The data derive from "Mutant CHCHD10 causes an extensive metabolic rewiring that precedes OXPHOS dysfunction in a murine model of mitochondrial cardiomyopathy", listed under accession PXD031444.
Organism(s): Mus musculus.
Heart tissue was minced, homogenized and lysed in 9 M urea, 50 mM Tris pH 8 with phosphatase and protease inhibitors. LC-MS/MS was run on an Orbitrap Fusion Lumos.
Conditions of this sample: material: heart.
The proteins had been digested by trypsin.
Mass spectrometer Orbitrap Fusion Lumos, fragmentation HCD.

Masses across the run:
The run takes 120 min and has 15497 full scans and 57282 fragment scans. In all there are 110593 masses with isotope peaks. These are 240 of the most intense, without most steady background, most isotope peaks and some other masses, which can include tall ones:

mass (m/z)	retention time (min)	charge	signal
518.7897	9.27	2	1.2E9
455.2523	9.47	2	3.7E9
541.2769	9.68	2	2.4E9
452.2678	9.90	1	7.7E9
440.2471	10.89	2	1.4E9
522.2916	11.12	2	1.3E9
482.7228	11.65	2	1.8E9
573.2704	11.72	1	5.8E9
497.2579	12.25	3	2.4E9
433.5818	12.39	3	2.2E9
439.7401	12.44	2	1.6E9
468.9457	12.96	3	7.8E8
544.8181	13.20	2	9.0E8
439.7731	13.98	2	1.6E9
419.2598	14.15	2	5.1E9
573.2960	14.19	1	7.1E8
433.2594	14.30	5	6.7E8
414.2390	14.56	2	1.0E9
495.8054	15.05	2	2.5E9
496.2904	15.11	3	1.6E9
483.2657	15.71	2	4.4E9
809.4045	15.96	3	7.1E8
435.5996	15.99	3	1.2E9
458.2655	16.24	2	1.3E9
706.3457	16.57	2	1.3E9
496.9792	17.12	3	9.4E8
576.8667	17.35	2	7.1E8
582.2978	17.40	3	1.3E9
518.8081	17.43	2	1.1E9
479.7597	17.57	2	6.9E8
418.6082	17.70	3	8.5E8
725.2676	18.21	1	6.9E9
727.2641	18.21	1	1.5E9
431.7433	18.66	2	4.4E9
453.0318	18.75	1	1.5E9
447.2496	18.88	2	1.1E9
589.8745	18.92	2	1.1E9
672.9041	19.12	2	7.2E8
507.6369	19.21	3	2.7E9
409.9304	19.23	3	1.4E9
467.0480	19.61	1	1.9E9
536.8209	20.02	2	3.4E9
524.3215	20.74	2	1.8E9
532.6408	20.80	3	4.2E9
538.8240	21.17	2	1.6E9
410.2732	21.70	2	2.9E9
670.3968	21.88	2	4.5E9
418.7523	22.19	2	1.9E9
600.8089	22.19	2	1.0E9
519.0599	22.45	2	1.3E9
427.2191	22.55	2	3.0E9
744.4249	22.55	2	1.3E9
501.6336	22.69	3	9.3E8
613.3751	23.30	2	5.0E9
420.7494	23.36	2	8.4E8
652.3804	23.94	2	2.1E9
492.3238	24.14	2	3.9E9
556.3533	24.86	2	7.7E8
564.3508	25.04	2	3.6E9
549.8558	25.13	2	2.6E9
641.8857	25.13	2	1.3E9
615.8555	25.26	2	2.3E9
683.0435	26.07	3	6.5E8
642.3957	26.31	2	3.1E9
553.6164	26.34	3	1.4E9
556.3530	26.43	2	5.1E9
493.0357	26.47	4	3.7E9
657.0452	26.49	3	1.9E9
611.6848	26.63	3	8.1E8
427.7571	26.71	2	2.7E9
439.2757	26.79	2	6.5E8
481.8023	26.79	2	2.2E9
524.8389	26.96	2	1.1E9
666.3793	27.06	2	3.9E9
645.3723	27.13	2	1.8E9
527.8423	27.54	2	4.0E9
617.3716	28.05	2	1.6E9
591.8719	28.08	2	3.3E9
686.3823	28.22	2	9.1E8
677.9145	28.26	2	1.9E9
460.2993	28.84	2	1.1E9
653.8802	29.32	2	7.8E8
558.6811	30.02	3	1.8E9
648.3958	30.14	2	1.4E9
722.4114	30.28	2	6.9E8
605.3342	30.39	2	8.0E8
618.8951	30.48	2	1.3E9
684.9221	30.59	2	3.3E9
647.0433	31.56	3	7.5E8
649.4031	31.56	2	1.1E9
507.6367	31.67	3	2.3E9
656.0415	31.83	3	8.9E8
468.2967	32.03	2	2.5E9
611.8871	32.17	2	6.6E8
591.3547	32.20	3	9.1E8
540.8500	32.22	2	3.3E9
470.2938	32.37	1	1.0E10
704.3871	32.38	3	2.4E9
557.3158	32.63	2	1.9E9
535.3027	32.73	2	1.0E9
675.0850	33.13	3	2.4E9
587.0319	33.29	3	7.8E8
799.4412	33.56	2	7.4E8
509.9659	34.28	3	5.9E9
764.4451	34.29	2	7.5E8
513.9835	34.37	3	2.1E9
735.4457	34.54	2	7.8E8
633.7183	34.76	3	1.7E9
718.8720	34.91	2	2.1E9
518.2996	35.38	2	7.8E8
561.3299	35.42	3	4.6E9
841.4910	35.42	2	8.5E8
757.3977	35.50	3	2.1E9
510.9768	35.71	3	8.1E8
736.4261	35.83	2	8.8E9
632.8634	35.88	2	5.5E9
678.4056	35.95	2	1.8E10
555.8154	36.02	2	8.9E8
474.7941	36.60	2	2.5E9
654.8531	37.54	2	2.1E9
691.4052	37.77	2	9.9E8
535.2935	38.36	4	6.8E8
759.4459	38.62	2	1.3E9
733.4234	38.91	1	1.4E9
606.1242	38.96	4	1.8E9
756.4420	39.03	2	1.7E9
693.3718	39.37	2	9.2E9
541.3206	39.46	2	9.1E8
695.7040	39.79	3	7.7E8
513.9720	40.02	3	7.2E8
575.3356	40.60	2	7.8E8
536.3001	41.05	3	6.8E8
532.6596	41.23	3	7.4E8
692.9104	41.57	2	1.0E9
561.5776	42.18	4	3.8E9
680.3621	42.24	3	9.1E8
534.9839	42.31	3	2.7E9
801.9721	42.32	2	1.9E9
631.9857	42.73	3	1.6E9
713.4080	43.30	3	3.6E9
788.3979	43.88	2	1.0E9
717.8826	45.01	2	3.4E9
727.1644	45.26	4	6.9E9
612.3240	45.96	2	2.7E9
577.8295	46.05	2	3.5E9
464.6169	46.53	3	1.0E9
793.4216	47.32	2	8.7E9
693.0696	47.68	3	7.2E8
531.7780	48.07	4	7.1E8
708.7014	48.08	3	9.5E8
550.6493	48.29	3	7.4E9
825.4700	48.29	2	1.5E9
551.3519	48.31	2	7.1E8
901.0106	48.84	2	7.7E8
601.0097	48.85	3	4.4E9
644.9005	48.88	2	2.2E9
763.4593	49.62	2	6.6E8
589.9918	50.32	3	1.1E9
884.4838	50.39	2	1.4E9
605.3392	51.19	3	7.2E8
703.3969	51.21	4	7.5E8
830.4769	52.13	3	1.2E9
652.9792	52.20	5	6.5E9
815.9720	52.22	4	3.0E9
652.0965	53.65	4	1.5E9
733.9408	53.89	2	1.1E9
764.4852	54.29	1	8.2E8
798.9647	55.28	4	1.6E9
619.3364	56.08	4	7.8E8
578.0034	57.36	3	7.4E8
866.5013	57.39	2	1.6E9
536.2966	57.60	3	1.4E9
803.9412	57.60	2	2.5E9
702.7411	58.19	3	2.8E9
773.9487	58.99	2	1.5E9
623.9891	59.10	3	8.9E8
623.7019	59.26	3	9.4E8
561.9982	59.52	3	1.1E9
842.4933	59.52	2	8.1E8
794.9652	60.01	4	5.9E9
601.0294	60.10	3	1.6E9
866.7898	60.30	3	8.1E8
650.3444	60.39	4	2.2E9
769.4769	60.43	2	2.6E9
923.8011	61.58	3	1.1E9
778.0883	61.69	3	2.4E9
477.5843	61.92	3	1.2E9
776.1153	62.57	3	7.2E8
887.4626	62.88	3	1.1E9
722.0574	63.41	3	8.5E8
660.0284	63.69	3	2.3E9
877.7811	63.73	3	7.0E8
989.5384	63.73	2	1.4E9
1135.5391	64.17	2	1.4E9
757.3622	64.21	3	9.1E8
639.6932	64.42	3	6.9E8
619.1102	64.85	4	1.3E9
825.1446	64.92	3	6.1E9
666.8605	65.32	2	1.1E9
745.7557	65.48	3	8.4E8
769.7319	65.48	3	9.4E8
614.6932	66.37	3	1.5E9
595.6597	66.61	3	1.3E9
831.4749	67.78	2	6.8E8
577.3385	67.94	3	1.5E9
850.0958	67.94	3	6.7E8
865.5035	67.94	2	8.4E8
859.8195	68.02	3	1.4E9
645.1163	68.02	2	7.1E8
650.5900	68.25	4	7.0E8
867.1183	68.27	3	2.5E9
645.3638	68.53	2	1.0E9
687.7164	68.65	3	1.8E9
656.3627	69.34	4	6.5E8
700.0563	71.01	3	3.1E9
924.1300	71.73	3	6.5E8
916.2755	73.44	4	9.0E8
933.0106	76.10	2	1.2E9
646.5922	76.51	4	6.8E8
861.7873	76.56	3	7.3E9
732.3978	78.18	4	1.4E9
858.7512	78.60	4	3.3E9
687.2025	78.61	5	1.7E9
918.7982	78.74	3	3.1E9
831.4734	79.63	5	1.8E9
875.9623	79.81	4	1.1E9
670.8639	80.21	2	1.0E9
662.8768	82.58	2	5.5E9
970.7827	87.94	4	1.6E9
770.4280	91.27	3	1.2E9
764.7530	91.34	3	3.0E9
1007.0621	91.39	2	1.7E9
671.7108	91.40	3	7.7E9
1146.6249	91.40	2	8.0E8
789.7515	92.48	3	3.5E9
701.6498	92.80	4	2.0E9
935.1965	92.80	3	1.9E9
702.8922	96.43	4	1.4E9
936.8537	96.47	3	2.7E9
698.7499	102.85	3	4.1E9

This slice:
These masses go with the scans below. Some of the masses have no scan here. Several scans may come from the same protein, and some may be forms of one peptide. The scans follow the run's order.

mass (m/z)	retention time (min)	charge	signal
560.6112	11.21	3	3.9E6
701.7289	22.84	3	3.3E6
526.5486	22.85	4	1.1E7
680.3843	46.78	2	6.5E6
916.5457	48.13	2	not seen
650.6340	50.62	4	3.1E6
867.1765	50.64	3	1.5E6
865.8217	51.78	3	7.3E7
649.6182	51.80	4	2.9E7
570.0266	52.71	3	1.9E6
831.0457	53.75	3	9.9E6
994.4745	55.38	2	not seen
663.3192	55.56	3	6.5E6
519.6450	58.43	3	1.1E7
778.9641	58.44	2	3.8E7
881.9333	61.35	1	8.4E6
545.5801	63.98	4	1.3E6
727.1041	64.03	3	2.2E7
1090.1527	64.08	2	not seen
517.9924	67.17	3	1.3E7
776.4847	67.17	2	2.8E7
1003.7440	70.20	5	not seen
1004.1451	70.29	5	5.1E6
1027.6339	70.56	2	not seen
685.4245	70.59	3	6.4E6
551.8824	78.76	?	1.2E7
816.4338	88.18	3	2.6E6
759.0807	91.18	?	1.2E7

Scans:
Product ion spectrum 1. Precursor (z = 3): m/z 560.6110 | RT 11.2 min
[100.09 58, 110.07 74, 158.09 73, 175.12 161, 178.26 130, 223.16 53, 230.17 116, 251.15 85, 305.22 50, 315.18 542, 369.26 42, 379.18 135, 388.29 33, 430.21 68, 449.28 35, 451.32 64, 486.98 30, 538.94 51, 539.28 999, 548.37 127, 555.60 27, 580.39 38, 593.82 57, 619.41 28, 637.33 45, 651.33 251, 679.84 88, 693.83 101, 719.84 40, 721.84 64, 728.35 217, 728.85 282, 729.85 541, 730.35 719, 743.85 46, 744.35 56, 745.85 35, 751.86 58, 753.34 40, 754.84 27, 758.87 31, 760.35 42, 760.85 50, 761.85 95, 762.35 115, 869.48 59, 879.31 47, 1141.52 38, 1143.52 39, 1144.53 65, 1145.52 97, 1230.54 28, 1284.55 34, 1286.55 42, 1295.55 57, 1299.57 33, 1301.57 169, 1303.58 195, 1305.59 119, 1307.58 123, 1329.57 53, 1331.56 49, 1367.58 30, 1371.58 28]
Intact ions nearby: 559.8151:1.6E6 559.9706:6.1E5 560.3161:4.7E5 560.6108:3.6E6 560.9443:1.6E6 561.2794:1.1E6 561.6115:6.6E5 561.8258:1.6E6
Identified fragments:
  158.09 y1-NH3+
  175.12 y1+
  305.22 whole tag
  315.18 y3-CH4SO+
  369.26 b1++
  379.18 y3+
  430.21 y4-CH4SO+
  449.28 b2++
  539.28 precursor-CH4SO+++
  593.82 b4++
  651.33 b5++
  679.84 b6++
  744.35 b7-H2O++
  879.31 y7-CH4SO+
Possible peptides:
1. [+304.2071]-K[+304.2071]C[+57.0215]C[+57.0215]EDGM[+15.9949]R (0.90)

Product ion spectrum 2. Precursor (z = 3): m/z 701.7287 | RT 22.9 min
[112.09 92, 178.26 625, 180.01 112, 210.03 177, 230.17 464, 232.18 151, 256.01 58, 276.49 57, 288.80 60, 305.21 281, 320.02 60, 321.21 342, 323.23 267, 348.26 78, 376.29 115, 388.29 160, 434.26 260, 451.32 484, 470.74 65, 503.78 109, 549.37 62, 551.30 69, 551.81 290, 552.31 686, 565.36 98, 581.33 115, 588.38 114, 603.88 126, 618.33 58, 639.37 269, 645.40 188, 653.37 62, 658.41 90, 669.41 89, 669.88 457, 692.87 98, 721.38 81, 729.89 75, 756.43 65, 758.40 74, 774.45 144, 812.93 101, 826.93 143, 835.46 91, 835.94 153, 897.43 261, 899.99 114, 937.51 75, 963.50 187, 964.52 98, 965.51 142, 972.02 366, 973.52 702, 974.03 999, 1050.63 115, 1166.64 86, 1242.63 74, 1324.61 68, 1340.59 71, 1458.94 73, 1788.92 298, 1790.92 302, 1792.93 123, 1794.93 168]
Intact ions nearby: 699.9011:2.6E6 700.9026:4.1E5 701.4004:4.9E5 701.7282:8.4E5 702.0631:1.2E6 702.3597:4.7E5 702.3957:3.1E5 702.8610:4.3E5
Identified fragments:
  305.21 whole tag
  434.26 b1+
  451.32 y1+
  581.33 b2+
  588.38 y2+
  603.88 y5++
  645.40 y3+
  721.38 b7-NH3++
  729.89 b7++
  756.43 y4-H2O+
  758.40 b8++
  774.45 y4+
  826.93 b9++
  835.46 y9++
  897.43 b5+
Possible peptides:
1. [+304.2071]-EFNSDK[+304.2071]EGHK[+304.2071] (0.99)

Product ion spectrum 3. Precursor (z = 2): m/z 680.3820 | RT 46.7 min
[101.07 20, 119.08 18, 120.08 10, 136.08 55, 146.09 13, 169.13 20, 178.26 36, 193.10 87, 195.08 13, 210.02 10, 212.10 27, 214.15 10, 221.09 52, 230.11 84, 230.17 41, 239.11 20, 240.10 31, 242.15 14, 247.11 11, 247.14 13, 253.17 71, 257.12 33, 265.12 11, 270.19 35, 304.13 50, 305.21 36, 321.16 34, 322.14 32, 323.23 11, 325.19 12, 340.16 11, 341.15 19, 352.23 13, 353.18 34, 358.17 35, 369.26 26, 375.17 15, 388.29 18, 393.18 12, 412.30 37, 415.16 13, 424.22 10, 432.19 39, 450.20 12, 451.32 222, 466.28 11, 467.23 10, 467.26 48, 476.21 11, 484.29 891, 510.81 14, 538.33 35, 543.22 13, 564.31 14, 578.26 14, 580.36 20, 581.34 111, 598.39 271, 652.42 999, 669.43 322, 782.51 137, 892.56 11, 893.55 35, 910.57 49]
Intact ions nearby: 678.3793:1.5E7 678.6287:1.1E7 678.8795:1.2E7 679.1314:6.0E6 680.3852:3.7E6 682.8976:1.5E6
Identified fragments:
  101.07 immonium Q
  120.08 immonium F
  136.08 immonium Y
  193.10 a2+
  221.09 b2+
  304.13 b3-H2O+
  305.21 whole tag
  322.14 b3+
  340.16 TQQ-H2O internal
  358.17 TQQ internal
  375.17 YTQ-H2O internal
  393.18 YTQ internal
  432.19 b4-H2O+
  450.20 b4+
  451.32 y1+
  578.26 b5+
  598.39 y2+
  669.43 y3+
  782.51 y4+
  893.55 y5-NH3+
  910.57 y5+
Possible peptides:
1. GYTQQLAFK[+304.2071] (0.99)

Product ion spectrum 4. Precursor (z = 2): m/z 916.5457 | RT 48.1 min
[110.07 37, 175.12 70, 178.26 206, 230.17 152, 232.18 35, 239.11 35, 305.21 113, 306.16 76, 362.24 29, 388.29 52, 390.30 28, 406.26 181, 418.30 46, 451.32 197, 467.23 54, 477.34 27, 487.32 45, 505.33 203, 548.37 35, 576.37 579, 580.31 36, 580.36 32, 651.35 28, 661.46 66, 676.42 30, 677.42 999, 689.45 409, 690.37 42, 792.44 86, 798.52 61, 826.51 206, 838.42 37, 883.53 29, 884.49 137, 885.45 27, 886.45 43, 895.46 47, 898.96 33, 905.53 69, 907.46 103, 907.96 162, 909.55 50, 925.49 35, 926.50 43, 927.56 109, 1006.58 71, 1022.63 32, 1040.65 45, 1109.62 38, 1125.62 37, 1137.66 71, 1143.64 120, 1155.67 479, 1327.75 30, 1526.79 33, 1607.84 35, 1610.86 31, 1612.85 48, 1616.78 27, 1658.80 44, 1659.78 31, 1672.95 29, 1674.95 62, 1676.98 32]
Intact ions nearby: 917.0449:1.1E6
Identified fragments:
  110.07 immonium H
  239.11 HT internal
  305.21 whole tag
  406.26 b1+
  451.32 y1+
  467.23 HTLD internal
  477.34 a2+
  487.32 b2-H2O+
  505.33 b2+
  548.37 a3+
  576.37 b3+
  580.36 y2+
  661.46 a4+
  677.42 y3+
  689.45 b4+
  792.44 y4+
  798.52 a5+
  826.51 b5+
  905.53 y5+
  909.55 b6-H2O+
  927.56 b6+
  1006.58 y6+
  1022.63 b7-H2O+
  1040.65 b7+
  1125.62 y7-H2O+
  1137.66 b8-H2O+
  1143.64 y7+
  1155.67 b8+
  1327.75 y9+
Possible peptides:
1. [+304.2071]-TVAIHTLDPEK[+304.2071] (0.99)

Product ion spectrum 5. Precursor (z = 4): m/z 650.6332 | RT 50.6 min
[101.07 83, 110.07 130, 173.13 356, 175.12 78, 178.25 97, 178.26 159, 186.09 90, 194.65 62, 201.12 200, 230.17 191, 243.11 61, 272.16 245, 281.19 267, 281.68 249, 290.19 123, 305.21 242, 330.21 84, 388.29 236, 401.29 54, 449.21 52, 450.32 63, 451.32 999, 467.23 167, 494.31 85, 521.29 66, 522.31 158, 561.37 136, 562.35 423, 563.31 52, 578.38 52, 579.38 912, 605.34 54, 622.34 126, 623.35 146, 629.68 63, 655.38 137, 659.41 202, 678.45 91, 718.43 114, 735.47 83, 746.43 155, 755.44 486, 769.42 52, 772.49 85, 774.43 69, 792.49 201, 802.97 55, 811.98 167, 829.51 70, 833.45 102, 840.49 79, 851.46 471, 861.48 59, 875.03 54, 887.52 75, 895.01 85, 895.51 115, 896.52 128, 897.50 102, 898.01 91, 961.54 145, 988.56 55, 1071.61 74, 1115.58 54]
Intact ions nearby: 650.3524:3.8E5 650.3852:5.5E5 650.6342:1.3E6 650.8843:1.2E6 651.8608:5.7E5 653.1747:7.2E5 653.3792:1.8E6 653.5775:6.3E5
Identified fragments:
  101.07 immonium Q
  110.07 immonium H
  173.13 a2+
  186.09 GQ internal
  201.12 b2+
  243.11 GQG internal
  272.16 b3+
  281.68 y2-NH3++
  290.19 y2++
  305.21 whole tag
  451.32 y1+
  467.23 HTLD internal
  494.31 a5+
  522.31 b5+
  561.37 y2-H2O+
  562.35 y2-NH3+
  579.38 y2+
  605.34 b6-H2O+
  623.35 b6+
  659.41 PEK[+304.2071] internal
  678.45 y3+
  718.43 b7-H2O+
  735.47 y4+
  746.43 b11-H2O++
  755.44 b11++
  772.49 PEK[+304.2071]L internal
  774.43 DPEK[+304.2071] internal
  792.49 y5+
  802.97 b12-H2O++
  811.98 b12++
  829.51 PEK[+304.2071]LG internal
  833.45 b8-H2O+
  840.49 b13++
  851.46 b8+
  875.03 y11++
  895.51 b14-H2O++
  961.54 b16++
Possible peptides:
1. TVAIHTLDPEK[+304.2071]LGQGGVQK[+304.2071] (0.99)

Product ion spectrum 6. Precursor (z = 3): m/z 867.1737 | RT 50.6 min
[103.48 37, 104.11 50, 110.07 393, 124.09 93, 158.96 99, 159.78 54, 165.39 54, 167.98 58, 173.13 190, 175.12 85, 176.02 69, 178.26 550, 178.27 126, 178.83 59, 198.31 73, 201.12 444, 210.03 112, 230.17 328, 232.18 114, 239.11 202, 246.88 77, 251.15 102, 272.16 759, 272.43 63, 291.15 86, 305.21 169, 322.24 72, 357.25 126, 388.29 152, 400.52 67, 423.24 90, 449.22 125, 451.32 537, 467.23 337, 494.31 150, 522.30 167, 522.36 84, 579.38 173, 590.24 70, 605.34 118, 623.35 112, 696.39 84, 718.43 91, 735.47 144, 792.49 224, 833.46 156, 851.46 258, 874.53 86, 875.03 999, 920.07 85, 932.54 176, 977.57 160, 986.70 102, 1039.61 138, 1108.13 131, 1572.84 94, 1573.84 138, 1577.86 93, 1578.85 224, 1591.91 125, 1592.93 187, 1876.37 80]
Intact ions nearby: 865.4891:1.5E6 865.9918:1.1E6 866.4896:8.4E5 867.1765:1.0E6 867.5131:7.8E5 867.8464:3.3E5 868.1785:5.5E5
The same neutral mass as scan 5, in a different charge state and at about the same time. Recurring here: that scan's b5+, b6+, b8+, y1+, y2+, y4+, y5+ and y11++.
Identified fragments:
  110.07 immonium H
  173.13 a2+
  201.12 b2+
  239.11 HT internal
  251.15 IH internal
  272.16 b3+
  305.21 whole tag
  423.24 AIHT internal
  451.32 y1+
  467.23 HTLD internal
  494.31 a5+
  522.30 b5+
  579.38 y2+
  605.34 b6-H2O+
  623.35 b6+
  718.43 b7-H2O+
  735.47 y4+
  792.49 y5+
  833.46 b8-H2O+
  851.46 b8+
  875.03 y11++
  932.54 y12++
  977.57 y7+
  1039.61 y14++
  1108.13 y15++
Possible peptides:
1. TVAIHTLDPEK[+304.2071]LGQGGVQK[+304.2071] (0.99)

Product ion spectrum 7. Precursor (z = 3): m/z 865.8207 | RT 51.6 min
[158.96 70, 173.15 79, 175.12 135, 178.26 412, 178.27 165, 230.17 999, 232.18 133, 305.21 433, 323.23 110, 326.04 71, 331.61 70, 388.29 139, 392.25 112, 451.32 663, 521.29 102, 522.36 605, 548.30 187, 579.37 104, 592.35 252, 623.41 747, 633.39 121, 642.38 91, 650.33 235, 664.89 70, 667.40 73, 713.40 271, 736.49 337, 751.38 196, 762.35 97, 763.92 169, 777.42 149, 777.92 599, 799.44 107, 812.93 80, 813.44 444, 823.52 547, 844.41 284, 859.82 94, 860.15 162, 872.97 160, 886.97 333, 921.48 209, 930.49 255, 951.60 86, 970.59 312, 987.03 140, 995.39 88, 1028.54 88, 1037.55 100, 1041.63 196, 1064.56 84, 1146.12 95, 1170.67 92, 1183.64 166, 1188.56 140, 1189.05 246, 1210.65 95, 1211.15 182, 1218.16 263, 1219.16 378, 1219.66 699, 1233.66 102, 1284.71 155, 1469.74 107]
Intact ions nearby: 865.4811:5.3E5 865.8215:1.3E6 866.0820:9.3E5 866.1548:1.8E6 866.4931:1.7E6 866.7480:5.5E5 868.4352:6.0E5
Identified fragments:
  305.21 whole tag
  392.25 b1+
  451.32 y1+
  521.29 b2+
  522.36 y2+
  592.35 b5++
  623.41 y3+
  650.33 b3+
  713.40 b7++
  736.49 y4+
  751.38 b4+
  777.92 b8++
  813.44 b9++
  823.52 y5+
  859.82 precursor-H2O+++
  860.15 precursor-NH3+++
  886.97 b10++
  921.48 b11-H2O++
  930.49 b11++
  970.59 y6+
  987.03 b12++
  1028.54 b13-H2O++
  1037.55 b13++
  1041.63 y7+
  1064.56 b14-NH3++
  1170.67 y8+
  1284.71 y9+
Possible peptides:
1. [+304.2071]-SEETK[+304.2071]QNEAFSLTAK[+304.2071] (0.99)

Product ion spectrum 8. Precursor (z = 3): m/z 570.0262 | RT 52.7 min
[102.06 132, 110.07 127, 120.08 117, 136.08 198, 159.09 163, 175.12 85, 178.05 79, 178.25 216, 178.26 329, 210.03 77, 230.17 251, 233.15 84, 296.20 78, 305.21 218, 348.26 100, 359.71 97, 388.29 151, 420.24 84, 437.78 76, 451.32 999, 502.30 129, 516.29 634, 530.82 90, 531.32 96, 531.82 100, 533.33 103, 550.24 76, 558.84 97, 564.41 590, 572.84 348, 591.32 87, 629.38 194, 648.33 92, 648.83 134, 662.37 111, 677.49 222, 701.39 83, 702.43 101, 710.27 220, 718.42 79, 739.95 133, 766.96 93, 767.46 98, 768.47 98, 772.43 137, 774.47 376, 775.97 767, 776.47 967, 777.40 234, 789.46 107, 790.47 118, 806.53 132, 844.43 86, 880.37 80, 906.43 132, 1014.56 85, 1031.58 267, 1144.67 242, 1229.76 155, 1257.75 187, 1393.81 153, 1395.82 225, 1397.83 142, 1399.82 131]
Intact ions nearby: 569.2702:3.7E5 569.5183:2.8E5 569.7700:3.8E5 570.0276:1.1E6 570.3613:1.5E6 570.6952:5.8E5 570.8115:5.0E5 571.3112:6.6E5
Identified fragments:
  102.06 immonium E
  305.21 whole tag
  359.71 b3++
  451.32 y1+
  516.29 b6++
  564.41 y2+
  572.84 b7++
  629.38 b8++
  677.49 y3+
  701.39 b3-NH3+
  718.42 b3+
  772.43 b4-NH3+
  789.46 b4+
  806.53 y4+
  1014.56 b6-NH3+
  1031.58 b6+
  1144.67 b7+
  1229.76 a8+
  1257.75 b8+
Possible peptides:
1. [+304.2071]-RQEALELIK[+304.2071] (0.99)

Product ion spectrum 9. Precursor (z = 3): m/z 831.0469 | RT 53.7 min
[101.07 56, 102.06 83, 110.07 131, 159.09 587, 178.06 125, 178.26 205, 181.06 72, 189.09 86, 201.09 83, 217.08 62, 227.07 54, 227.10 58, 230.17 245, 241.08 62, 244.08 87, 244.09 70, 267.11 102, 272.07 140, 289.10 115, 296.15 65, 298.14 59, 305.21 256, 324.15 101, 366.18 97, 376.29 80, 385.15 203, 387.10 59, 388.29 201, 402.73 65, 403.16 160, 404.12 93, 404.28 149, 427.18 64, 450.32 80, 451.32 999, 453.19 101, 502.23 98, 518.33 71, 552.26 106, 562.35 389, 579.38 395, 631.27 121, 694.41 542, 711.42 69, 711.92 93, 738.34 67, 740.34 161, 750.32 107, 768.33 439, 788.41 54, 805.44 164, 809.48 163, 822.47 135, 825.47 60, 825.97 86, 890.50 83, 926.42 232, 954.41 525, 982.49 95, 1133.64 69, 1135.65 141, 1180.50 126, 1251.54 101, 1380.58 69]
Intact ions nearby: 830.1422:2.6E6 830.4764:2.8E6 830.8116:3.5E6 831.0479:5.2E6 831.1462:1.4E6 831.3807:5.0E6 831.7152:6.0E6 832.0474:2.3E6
Identified fragments:
  101.07 immonium Q
  102.06 immonium E
  110.07 immonium H
  159.09 immonium W
  189.09 a2+
  201.09 EA internal
  217.08 b2+
  227.10 PE internal
  244.09 QD internal
  267.11 EH internal
  289.10 C[+57.0215]Q internal
  296.15 HW-CO internal
  298.14 PEA internal
  305.21 whole tag
  324.15 HW internal
  366.18 VEH internal
  385.15 b3-H2O+
  402.73 y4-H2O++
  403.16 b3+
  404.12 C[+57.0215]QD internal
  427.18 PEAE internal
  451.32 y1+
  453.19 EHW internal
  502.23 b4+
  552.26 WVEH internal
  562.35 y2-NH3+
  579.38 y2+
  631.27 b5+
  694.41 y3+
  740.34 a6+
  750.32 b6-H2O+
  768.33 b6+
  805.44 y4-NH3+
  822.47 y4+
  926.42 a7+
  954.41 b7+
  982.49 y5+
  1180.50 b9+
  1251.54 b10+
  1380.58 b11+
Possible peptides:
1. DTWVEHWPEAEEC[+57.0215]QDQK[+304.2071] (0.99)

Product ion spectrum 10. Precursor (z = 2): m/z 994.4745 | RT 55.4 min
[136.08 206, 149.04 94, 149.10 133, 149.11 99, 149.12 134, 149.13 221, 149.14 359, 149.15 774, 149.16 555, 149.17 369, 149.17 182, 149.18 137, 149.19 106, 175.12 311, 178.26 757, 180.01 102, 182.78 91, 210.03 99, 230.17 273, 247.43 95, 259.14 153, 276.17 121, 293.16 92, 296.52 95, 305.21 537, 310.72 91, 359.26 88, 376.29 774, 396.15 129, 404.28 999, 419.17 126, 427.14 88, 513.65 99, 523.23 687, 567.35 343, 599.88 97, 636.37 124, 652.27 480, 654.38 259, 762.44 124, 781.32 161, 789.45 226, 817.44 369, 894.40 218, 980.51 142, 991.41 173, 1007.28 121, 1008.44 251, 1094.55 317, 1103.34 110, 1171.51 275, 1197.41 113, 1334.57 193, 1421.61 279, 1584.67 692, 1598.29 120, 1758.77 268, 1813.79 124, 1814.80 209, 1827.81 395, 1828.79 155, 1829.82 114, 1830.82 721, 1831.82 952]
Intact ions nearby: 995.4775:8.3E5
Identified fragments:
  136.08 immonium Y
  175.12 y1+
  259.14 y2-NH3+
  276.17 y2+
  305.21 whole tag
  376.29 a1+
  404.28 b1+
  419.17 y3-NH3+
  523.23 y4+
  567.35 b2+
  636.37 b3-H2O+
  652.27 y5+
  654.38 b3+
  781.32 y6+
  789.45 a4+
  817.44 b4+
  894.40 y7+
  980.51 b5+
  991.41 y8-NH3+
  1008.44 y8+
  1094.55 b6+
  1171.51 y9+
  1334.57 y10+
  1421.61 y11+
  1584.67 y12+
Possible peptides:
1. [+304.2071]-VYSYYNLEESC[+57.0215]TR (0.99)

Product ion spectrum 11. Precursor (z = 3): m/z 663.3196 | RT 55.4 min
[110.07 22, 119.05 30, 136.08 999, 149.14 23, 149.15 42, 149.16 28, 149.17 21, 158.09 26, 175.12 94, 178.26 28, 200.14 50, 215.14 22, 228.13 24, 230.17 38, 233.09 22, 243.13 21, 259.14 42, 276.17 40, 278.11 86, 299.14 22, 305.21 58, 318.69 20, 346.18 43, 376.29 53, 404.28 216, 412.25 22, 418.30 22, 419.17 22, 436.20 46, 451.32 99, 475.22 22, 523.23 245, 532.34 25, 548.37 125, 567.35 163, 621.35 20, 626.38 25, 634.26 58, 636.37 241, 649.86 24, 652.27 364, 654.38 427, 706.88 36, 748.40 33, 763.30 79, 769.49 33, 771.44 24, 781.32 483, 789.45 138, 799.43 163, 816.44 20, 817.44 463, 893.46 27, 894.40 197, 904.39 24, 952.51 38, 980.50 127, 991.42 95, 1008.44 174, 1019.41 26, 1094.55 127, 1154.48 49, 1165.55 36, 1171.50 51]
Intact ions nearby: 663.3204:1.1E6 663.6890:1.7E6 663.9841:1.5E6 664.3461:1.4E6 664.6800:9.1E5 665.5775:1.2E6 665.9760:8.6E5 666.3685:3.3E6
The same neutral mass as scan 10, at another charge and at about the same time. The peaks in common include scan 10's y1+, y2+, y4+, y5+, y6+, y7+, y8+ and y9+.
Identified fragments:
  136.08 immonium Y
  158.09 y1-NH3+
  175.12 y1+
  200.14 NL-CO internal
  215.14 LE-CO internal
  228.13 NL internal
  243.13 LE internal
  259.14 y2-NH3+
  276.17 y2+
  278.11 YN internal
  305.21 whole tag
  376.29 a1+
  404.28 b1+
  419.17 y3-NH3+
  436.20 y3+
  523.23 y4+
  567.35 b2+
  626.38 a3+
  634.26 y5-H2O+
  636.37 b3-H2O+
  652.27 y5+
  654.38 b3+
  763.30 y6-H2O+
  781.32 y6+
  789.45 a4+
  799.43 b4-H2O+
  817.44 b4+
  894.40 y7+
  952.51 a5+
  980.50 b5+
  991.42 y8-NH3+
  1008.44 y8+
  1094.55 b6+
  1154.48 y9-NH3+
  1171.50 y9+
Possible peptides:
1. [+304.2071]-VYSYYNLEESC[+57.0215]TR (0.99)

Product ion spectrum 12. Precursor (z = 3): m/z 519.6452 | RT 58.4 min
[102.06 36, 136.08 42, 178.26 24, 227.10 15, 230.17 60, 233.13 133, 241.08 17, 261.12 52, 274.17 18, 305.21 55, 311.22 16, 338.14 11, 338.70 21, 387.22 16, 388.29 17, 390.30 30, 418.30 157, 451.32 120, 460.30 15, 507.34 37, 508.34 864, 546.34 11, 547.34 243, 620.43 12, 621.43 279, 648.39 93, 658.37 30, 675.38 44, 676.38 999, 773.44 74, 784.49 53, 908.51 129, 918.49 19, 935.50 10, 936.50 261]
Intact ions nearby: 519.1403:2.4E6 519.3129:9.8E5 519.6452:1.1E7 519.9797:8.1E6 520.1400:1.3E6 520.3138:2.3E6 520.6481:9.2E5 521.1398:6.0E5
Identified fragments:
  102.06 immonium E
  136.08 immonium Y
  227.10 EP internal
  233.13 PY-CO internal
  261.12 PY internal
  305.21 whole tag
  311.22 y3++
  390.30 a1+
  418.30 b1+
  451.32 y1+
  508.34 y2+
  547.34 b2+
  621.43 y3+
  648.39 a3+
  658.37 b3-H2O+
  676.38 b3+
  773.44 b4+
  784.49 y4+
  908.51 a5+
  918.49 b5-H2O+
  936.50 b5+
Possible peptides:
1. [+304.2071]-LEEPYLGK[+304.2071] (0.99)

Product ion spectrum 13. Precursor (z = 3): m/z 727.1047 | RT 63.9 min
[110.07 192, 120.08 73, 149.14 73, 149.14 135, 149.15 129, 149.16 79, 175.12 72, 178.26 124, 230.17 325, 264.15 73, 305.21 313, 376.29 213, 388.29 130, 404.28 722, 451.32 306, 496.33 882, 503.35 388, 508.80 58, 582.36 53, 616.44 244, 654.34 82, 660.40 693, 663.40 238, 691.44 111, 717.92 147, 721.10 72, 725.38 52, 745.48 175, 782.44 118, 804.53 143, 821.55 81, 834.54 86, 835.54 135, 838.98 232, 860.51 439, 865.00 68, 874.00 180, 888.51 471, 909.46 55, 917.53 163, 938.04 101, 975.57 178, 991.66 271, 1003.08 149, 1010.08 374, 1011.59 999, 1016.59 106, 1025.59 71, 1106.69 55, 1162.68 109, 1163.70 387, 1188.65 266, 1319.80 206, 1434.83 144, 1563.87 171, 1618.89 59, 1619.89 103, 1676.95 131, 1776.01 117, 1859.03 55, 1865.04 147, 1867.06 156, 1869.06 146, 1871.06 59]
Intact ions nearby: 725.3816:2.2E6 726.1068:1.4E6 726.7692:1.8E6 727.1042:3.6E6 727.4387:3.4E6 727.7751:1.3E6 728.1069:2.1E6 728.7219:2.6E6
Identified fragments:
  305.21 whole tag
  376.29 a1+
  404.28 b1+
  451.32 y1+
  496.33 y6++
  503.35 b2+
  582.36 y8++
  616.44 b3+
  660.40 y10++
  691.44 y3-NH3+
  717.92 y11++
  721.10 precursor-H2O+++
  745.48 b4+
  782.44 y12++
  804.53 y4-NH3+
  821.55 y4+
  838.98 y13++
  860.51 b5+
  865.00 b14++
  888.51 y14++
  917.53 b6+
  991.66 y6+
  1016.59 b7+
  1106.69 y7+
  1188.65 b9+
  1319.80 y10+
  1434.83 y11+
  1563.87 y12+
  1676.95 y13+
  1776.01 y14+
Possible peptides:
1. [+304.2071]-VVIEDGVGDAVLTRK[+304.2071] (0.99)

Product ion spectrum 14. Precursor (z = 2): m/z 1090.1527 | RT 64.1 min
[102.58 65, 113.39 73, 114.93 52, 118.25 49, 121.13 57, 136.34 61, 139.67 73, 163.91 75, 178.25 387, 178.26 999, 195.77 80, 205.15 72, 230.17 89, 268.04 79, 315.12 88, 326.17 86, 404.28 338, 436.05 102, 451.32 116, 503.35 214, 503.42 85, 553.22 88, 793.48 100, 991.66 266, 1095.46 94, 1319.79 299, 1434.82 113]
The same neutral mass as scan 13, at another charge and at about the same time. Shared peaks include scan 13's b1+, b2+, y1+, y6+, y10+ and y11+.
Identified fragments:
  404.28 b1+
  451.32 y1+
  503.35 b2+
  991.66 y6+
  1319.79 y10+
  1434.82 y11+
Possible peptides:
1. [+304.2071]-VVIEDGVGDAVLTRK[+304.2071] (0.90)

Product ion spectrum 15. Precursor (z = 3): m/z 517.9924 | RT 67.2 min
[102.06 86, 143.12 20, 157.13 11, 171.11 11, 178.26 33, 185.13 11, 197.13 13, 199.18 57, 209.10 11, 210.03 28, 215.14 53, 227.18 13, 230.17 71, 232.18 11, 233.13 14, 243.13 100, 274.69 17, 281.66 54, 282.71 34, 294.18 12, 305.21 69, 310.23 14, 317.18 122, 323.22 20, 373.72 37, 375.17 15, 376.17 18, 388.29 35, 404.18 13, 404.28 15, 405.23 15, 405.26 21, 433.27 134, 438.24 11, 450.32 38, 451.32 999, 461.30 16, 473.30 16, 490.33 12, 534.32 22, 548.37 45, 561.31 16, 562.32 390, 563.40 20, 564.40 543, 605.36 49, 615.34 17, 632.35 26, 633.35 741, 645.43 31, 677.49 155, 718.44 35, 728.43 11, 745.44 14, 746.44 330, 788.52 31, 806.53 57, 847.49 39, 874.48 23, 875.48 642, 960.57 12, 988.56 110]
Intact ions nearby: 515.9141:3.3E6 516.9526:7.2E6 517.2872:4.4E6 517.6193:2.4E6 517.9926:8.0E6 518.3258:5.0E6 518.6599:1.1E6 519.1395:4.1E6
Relative to scan 8, the neutral mass is about 156.10 Da lighter. The peaks in common include scan 8's y1+, y2+, y3+ and y4+. Shifted by that mass: scan 8's b3+ to 562.32 (b2+ here), b4+ to 633.35 (b3+ here), b6+ to 875.48 (b5+ here), b7+ to 988.56 (b6+ here).
Identified fragments:
  102.06 immonium E
  157.13 AL-CO internal
  185.13 AL internal
  199.18 LI-CO internal
  215.14 LE-CO internal
  227.18 LI internal
  243.13 LE internal
  282.71 y2++
  305.21 whole tag
  433.27 b1+
  451.32 y1+
  534.32 a2+
  562.32 b2+
  564.40 y2+
  605.36 a3+
  615.34 b3-H2O+
  633.35 b3+
  677.49 y3+
  718.44 a4+
  728.43 b4-H2O+
  746.44 b4+
  788.52 y4-H2O+
  806.53 y4+
  847.49 a5+
  875.48 b5+
  960.57 a6+
  988.56 b6+
Possible peptides:
1. [+304.2071]-QEALELIK[+304.2071] (0.99)

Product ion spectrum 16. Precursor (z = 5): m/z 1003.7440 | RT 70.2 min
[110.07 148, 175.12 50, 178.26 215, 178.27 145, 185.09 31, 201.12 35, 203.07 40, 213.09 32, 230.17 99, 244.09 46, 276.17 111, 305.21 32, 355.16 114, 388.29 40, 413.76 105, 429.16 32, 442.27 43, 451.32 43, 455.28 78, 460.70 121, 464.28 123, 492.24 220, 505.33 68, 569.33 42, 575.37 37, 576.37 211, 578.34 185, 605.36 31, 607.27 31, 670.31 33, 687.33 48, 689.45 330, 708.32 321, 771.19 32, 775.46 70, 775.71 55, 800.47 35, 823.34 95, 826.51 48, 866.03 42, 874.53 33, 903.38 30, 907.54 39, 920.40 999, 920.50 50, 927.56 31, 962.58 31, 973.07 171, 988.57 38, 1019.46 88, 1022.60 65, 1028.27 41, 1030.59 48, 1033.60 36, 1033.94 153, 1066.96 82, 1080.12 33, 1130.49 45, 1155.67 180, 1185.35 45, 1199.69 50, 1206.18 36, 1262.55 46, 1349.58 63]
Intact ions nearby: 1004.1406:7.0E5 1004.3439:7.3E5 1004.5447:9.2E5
Against scan 4, the neutral mass is about 3182.61 Da heavier. The peaks in common include scan 4's b2+, b3+, b4+, b5+, b6+ and b8+.
Identified fragments:
  110.07 immonium H
  175.12 y1+
  185.09 DP-CO internal
  201.12 LS internal
  203.07 SD internal
  213.09 DP internal
  244.09 DQ internal
  276.17 y2+
  305.21 whole tag
  355.16 PAAD internal
  413.76 b5++
  429.16 PDTD internal
  455.28 b6-H2O++
  460.70 y8++
  464.28 b6++
  492.24 y4+
  505.33 b2+
  569.33 b8-H2O++
  576.37 b3+
  578.34 b8++
  605.36 b11+++
  607.27 y5+
  689.45 b4+
  708.32 y6+
  775.46 QK[+304.2071]VD internal
  823.34 y7+
  826.51 b5+
  907.54 b11++
  920.40 y8+
  927.56 b6+
  962.58 b19+++
  1019.46 y9+
  1033.94 b21+++
  1066.96 b22+++
  1130.49 y10-NH3+
  1155.67 b8+
  1262.55 y11+
  1349.58 y12+
Possible peptides:
1. [+304.2071]-TVAIHTLDPEK[+304.2071]LGQGGVQK[+304.2071]VDVPAADLSDQVPDTDSETR (0.99)

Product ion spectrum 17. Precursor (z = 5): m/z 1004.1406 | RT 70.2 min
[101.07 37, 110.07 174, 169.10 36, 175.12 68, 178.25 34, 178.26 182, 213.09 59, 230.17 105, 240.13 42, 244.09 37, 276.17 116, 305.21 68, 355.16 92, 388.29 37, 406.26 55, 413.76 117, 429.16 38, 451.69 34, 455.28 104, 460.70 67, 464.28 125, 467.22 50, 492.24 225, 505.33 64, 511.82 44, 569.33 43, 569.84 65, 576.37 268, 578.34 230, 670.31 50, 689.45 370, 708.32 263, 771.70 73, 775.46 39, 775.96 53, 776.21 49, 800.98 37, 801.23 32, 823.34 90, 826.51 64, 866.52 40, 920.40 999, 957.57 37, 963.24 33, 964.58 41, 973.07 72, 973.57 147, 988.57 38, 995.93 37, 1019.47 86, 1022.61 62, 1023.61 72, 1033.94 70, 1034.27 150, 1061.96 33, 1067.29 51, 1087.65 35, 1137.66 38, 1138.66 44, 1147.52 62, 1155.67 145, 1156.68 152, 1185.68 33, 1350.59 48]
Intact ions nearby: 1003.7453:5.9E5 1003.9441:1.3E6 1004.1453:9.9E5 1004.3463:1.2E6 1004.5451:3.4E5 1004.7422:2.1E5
Identified fragments:
  101.07 immonium Q
  110.07 immonium H
  169.10 PA internal
  175.12 y1+
  213.09 DP internal
  240.13 PAA internal
  244.09 DQ internal
  276.17 y2+
  305.21 whole tag
  355.16 PAAD internal
  406.26 b1+
  413.76 b5++
  429.16 PDTD internal
  451.69 y8-H2O++
  455.28 b6-H2O++
  460.70 y8++
  464.28 b6++
  467.22 HTLD internal
  492.24 y4+
  505.33 b2+
  511.82 b7-H2O++
  569.33 b8-H2O++
  569.84 b8-H2O++ isotope
  576.37 b3+
  578.34 b8++
  689.45 b4+
  708.32 y6+
  775.46 QK[+304.2071]VD internal
  823.34 y7+
  826.51 b5+
  920.40 y8+
  957.57 PEK[+304.2071]LGQ internal
  1019.47 y9+
  1033.94 b21+++
  1034.27 b21+++ isotope
  1137.66 b8-H2O+
  1138.66 b8-H2O+ isotope
  1147.52 y10+
  1155.67 b8+
  1156.68 b8+ isotope
Possible peptides:
1. [+304.2071]-TVAIHTLDPEK[+304.2071]LGQGGVQK[+304.2071]VDVPAADLSDQVPDTDSETR at M+2 (0.30)
2. [+304.2071]-TVAIHTLDPEK[+304.2071]LGQGGVQ[+0.9840]K[+304.2071]VDVPAADLSDQVPDTDSETR at M+1 (0.25)
3. [+304.2071]-TVAIHTLDPEK[+304.2071]LGQ[+0.9840]GGVQK[+304.2071]VDVPAADLSDQVPDTDSETR at M+1 (0.25)
4. other (0.20)

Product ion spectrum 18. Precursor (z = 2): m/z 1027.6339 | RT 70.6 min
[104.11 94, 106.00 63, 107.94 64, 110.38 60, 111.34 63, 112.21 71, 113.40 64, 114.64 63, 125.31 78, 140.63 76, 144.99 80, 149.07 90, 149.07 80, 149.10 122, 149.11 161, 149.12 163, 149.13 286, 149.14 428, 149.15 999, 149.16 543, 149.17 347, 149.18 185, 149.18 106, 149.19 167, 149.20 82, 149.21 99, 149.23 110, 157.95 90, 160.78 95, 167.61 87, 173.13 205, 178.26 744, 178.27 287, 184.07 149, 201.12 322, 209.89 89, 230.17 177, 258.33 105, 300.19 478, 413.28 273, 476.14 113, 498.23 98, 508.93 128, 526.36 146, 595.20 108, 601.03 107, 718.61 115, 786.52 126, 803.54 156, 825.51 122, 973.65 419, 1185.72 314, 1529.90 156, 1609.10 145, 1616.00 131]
Identified fragments:
  173.13 a2+
  201.12 b2+
  300.19 b3+
  413.28 b4+
  526.36 b5+
  786.52 y4-NH3+
  803.54 y4+
  973.65 y6+
  1185.72 y8+
Possible peptides:
1. TVVILIETPDGIPVK[+304.2071]R (0.90)

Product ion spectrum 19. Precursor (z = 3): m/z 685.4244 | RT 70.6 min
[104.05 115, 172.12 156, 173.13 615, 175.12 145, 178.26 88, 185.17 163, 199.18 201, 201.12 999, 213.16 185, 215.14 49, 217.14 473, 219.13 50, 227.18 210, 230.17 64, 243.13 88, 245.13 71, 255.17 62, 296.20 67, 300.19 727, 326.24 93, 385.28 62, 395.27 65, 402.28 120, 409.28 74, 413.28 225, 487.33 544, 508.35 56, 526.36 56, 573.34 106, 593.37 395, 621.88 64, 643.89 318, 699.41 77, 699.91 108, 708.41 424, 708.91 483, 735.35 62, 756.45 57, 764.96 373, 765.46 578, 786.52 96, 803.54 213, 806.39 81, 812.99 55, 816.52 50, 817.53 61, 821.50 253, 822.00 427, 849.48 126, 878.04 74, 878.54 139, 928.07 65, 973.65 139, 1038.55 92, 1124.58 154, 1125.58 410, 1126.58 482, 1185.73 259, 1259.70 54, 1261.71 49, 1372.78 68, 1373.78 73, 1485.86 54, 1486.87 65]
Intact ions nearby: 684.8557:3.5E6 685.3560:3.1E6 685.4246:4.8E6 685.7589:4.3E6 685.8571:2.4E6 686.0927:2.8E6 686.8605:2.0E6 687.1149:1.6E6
The same neutral mass as scan 18, at another charge and at about the same time. Shared peaks include scan 18's b2+, b3+, b4+, b5+, y4+, y6+ and y8+.
Identified fragments:
  173.13 a2+
  175.12 y1+
  185.17 VI-CO internal
  199.18 IL-CO internal
  201.12 b2+
  213.16 VI internal
  215.14 IE-CO internal
  227.18 IL internal
  243.13 IE internal
  300.19 b3+
  326.24 VIL internal
  385.28 a4+
  395.27 b4-H2O+
  402.28 y4++
  413.28 b4+
  487.33 y6++
  508.35 b5-H2O+
  526.36 b5+
  593.37 y8++
  643.89 y9++
  699.41 y10-H2O++
  699.91 y10-H2O++ isotope
  708.41 y10++
  708.91 y10++ isotope
  764.96 y11++
  765.46 y11++ isotope
  786.52 y4-NH3+
  803.54 y4+
  821.50 y12++
  822.00 y12++ isotope
  878.04 y13++
  878.54 y13++ isotope
  973.65 y6+
  1185.73 y8+
Possible peptides:
1. TVVILIETPDGIPVK[+304.2071]R (0.99)

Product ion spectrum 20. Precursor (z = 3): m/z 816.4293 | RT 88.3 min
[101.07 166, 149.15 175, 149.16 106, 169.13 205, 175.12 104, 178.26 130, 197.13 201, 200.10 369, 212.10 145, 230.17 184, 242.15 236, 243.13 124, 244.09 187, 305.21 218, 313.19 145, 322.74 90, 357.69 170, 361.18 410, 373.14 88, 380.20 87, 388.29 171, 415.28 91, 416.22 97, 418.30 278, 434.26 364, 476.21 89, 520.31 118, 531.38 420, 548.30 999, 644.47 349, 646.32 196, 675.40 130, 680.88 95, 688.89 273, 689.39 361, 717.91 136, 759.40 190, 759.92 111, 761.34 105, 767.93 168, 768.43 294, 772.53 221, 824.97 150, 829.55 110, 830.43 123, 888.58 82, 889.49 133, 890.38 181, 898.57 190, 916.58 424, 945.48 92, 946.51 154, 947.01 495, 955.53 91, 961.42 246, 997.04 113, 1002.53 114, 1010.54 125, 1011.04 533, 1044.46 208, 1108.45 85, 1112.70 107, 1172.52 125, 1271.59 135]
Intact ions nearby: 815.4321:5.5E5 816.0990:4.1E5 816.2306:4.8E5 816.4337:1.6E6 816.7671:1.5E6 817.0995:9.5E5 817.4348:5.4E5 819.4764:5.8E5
Identified fragments:
  101.07 immonium Q
  175.12 y1+
  305.21 whole tag
  361.18 y3+
  418.30 b1+
  476.21 y4+
  531.38 b2+
  644.47 b3+
  646.32 y6+
  761.34 y7+
  772.53 b4+
  829.55 b5+
  888.58 a6+
  890.38 y8+
  898.57 b6-H2O+
  916.58 b6+
  961.42 y9+
  1044.46 y10-CH4SO+
  1108.45 y10+
  1112.70 b8+
  1172.52 y11-CH4SO+
  1271.59 y12-CH4SO+
Possible peptides:
1. [+304.2071]-IILQGSPVVQM[+15.9949]AEDAVDGER (0.99)

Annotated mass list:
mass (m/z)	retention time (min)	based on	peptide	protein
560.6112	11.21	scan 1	[+304.2071]-K[+304.2071]C[+57.0215]C[+57.0215]EDGM[+15.9949]R	C3
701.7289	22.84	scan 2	[+304.2071]-EFNSDK[+304.2071]EGHK[+304.2071]	C3
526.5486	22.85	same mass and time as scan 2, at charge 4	[+304.2071]-EFNSDK[+304.2071]EGHK[+304.2071]	C3
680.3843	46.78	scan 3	GYTQQLAFK[+304.2071]	C3
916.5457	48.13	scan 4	[+304.2071]-TVAIHTLDPEK[+304.2071]	C3
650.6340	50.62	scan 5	TVAIHTLDPEK[+304.2071]LGQGGVQK[+304.2071]	C3
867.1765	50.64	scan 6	TVAIHTLDPEK[+304.2071]LGQGGVQK[+304.2071]	C3
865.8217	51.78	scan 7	[+304.2071]-SEETK[+304.2071]QNEAFSLTAK[+304.2071]	C3
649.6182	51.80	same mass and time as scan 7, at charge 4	[+304.2071]-SEETK[+304.2071]QNEAFSLTAK[+304.2071]	C3
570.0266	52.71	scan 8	[+304.2071]-RQEALELIK[+304.2071]	C3
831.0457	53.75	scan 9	DTWVEHWPEAEEC[+57.0215]QDQK[+304.2071]	C3
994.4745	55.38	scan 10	[+304.2071]-VYSYYNLEESC[+57.0215]TR	C3
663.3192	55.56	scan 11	[+304.2071]-VYSYYNLEESC[+57.0215]TR	C3
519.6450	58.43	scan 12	[+304.2071]-LEEPYLGK[+304.2071]	C3
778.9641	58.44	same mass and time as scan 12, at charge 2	[+304.2071]-LEEPYLGK[+304.2071]	C3
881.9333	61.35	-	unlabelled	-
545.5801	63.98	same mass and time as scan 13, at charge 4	[+304.2071]-VVIEDGVGDAVLTRK[+304.2071]	C3
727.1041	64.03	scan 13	[+304.2071]-VVIEDGVGDAVLTRK[+304.2071]	C3
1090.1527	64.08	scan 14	[+304.2071]-VVIEDGVGDAVLTRK[+304.2071]	C3
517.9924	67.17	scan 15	[+304.2071]-QEALELIK[+304.2071]	C3
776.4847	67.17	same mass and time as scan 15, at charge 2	[+304.2071]-QEALELIK[+304.2071]	C3
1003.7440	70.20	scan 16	[+304.2071]-TVAIHTLDPEK[+304.2071]LGQGGVQK[+304.2071]VDVPAADLSDQVPDTDSETR	C3
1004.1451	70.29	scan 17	[+304.2071]-TVAIHTLDPEK[+304.2071]LGQGGVQK[+304.2071]VDVPAADLSDQVPDTDSETR at M+2 (uncertain)	C3
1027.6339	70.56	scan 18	TVVILIETPDGIPVK[+304.2071]R	C3
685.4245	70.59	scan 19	TVVILIETPDGIPVK[+304.2071]R	C3
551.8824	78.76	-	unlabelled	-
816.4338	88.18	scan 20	[+304.2071]-IILQGSPVVQM[+15.9949]AEDAVDGER	C3
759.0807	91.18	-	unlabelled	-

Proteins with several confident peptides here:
- Scans 1, 2, 3, 4, 5, 6, 7, 8, 9, 10, 11, 12, 13, 14, 15, 16, 17, 18, 19 and 20: 15 peptides of Complement C3 (C3, P01027). These scans cover residues 96-105, 163-178, 292-306, 692-699, 941-999, 1042-1050, 1052-1060, 1202-1209, 1321-1335, 1479-1491 and 1625-1641 of its 1663 residues.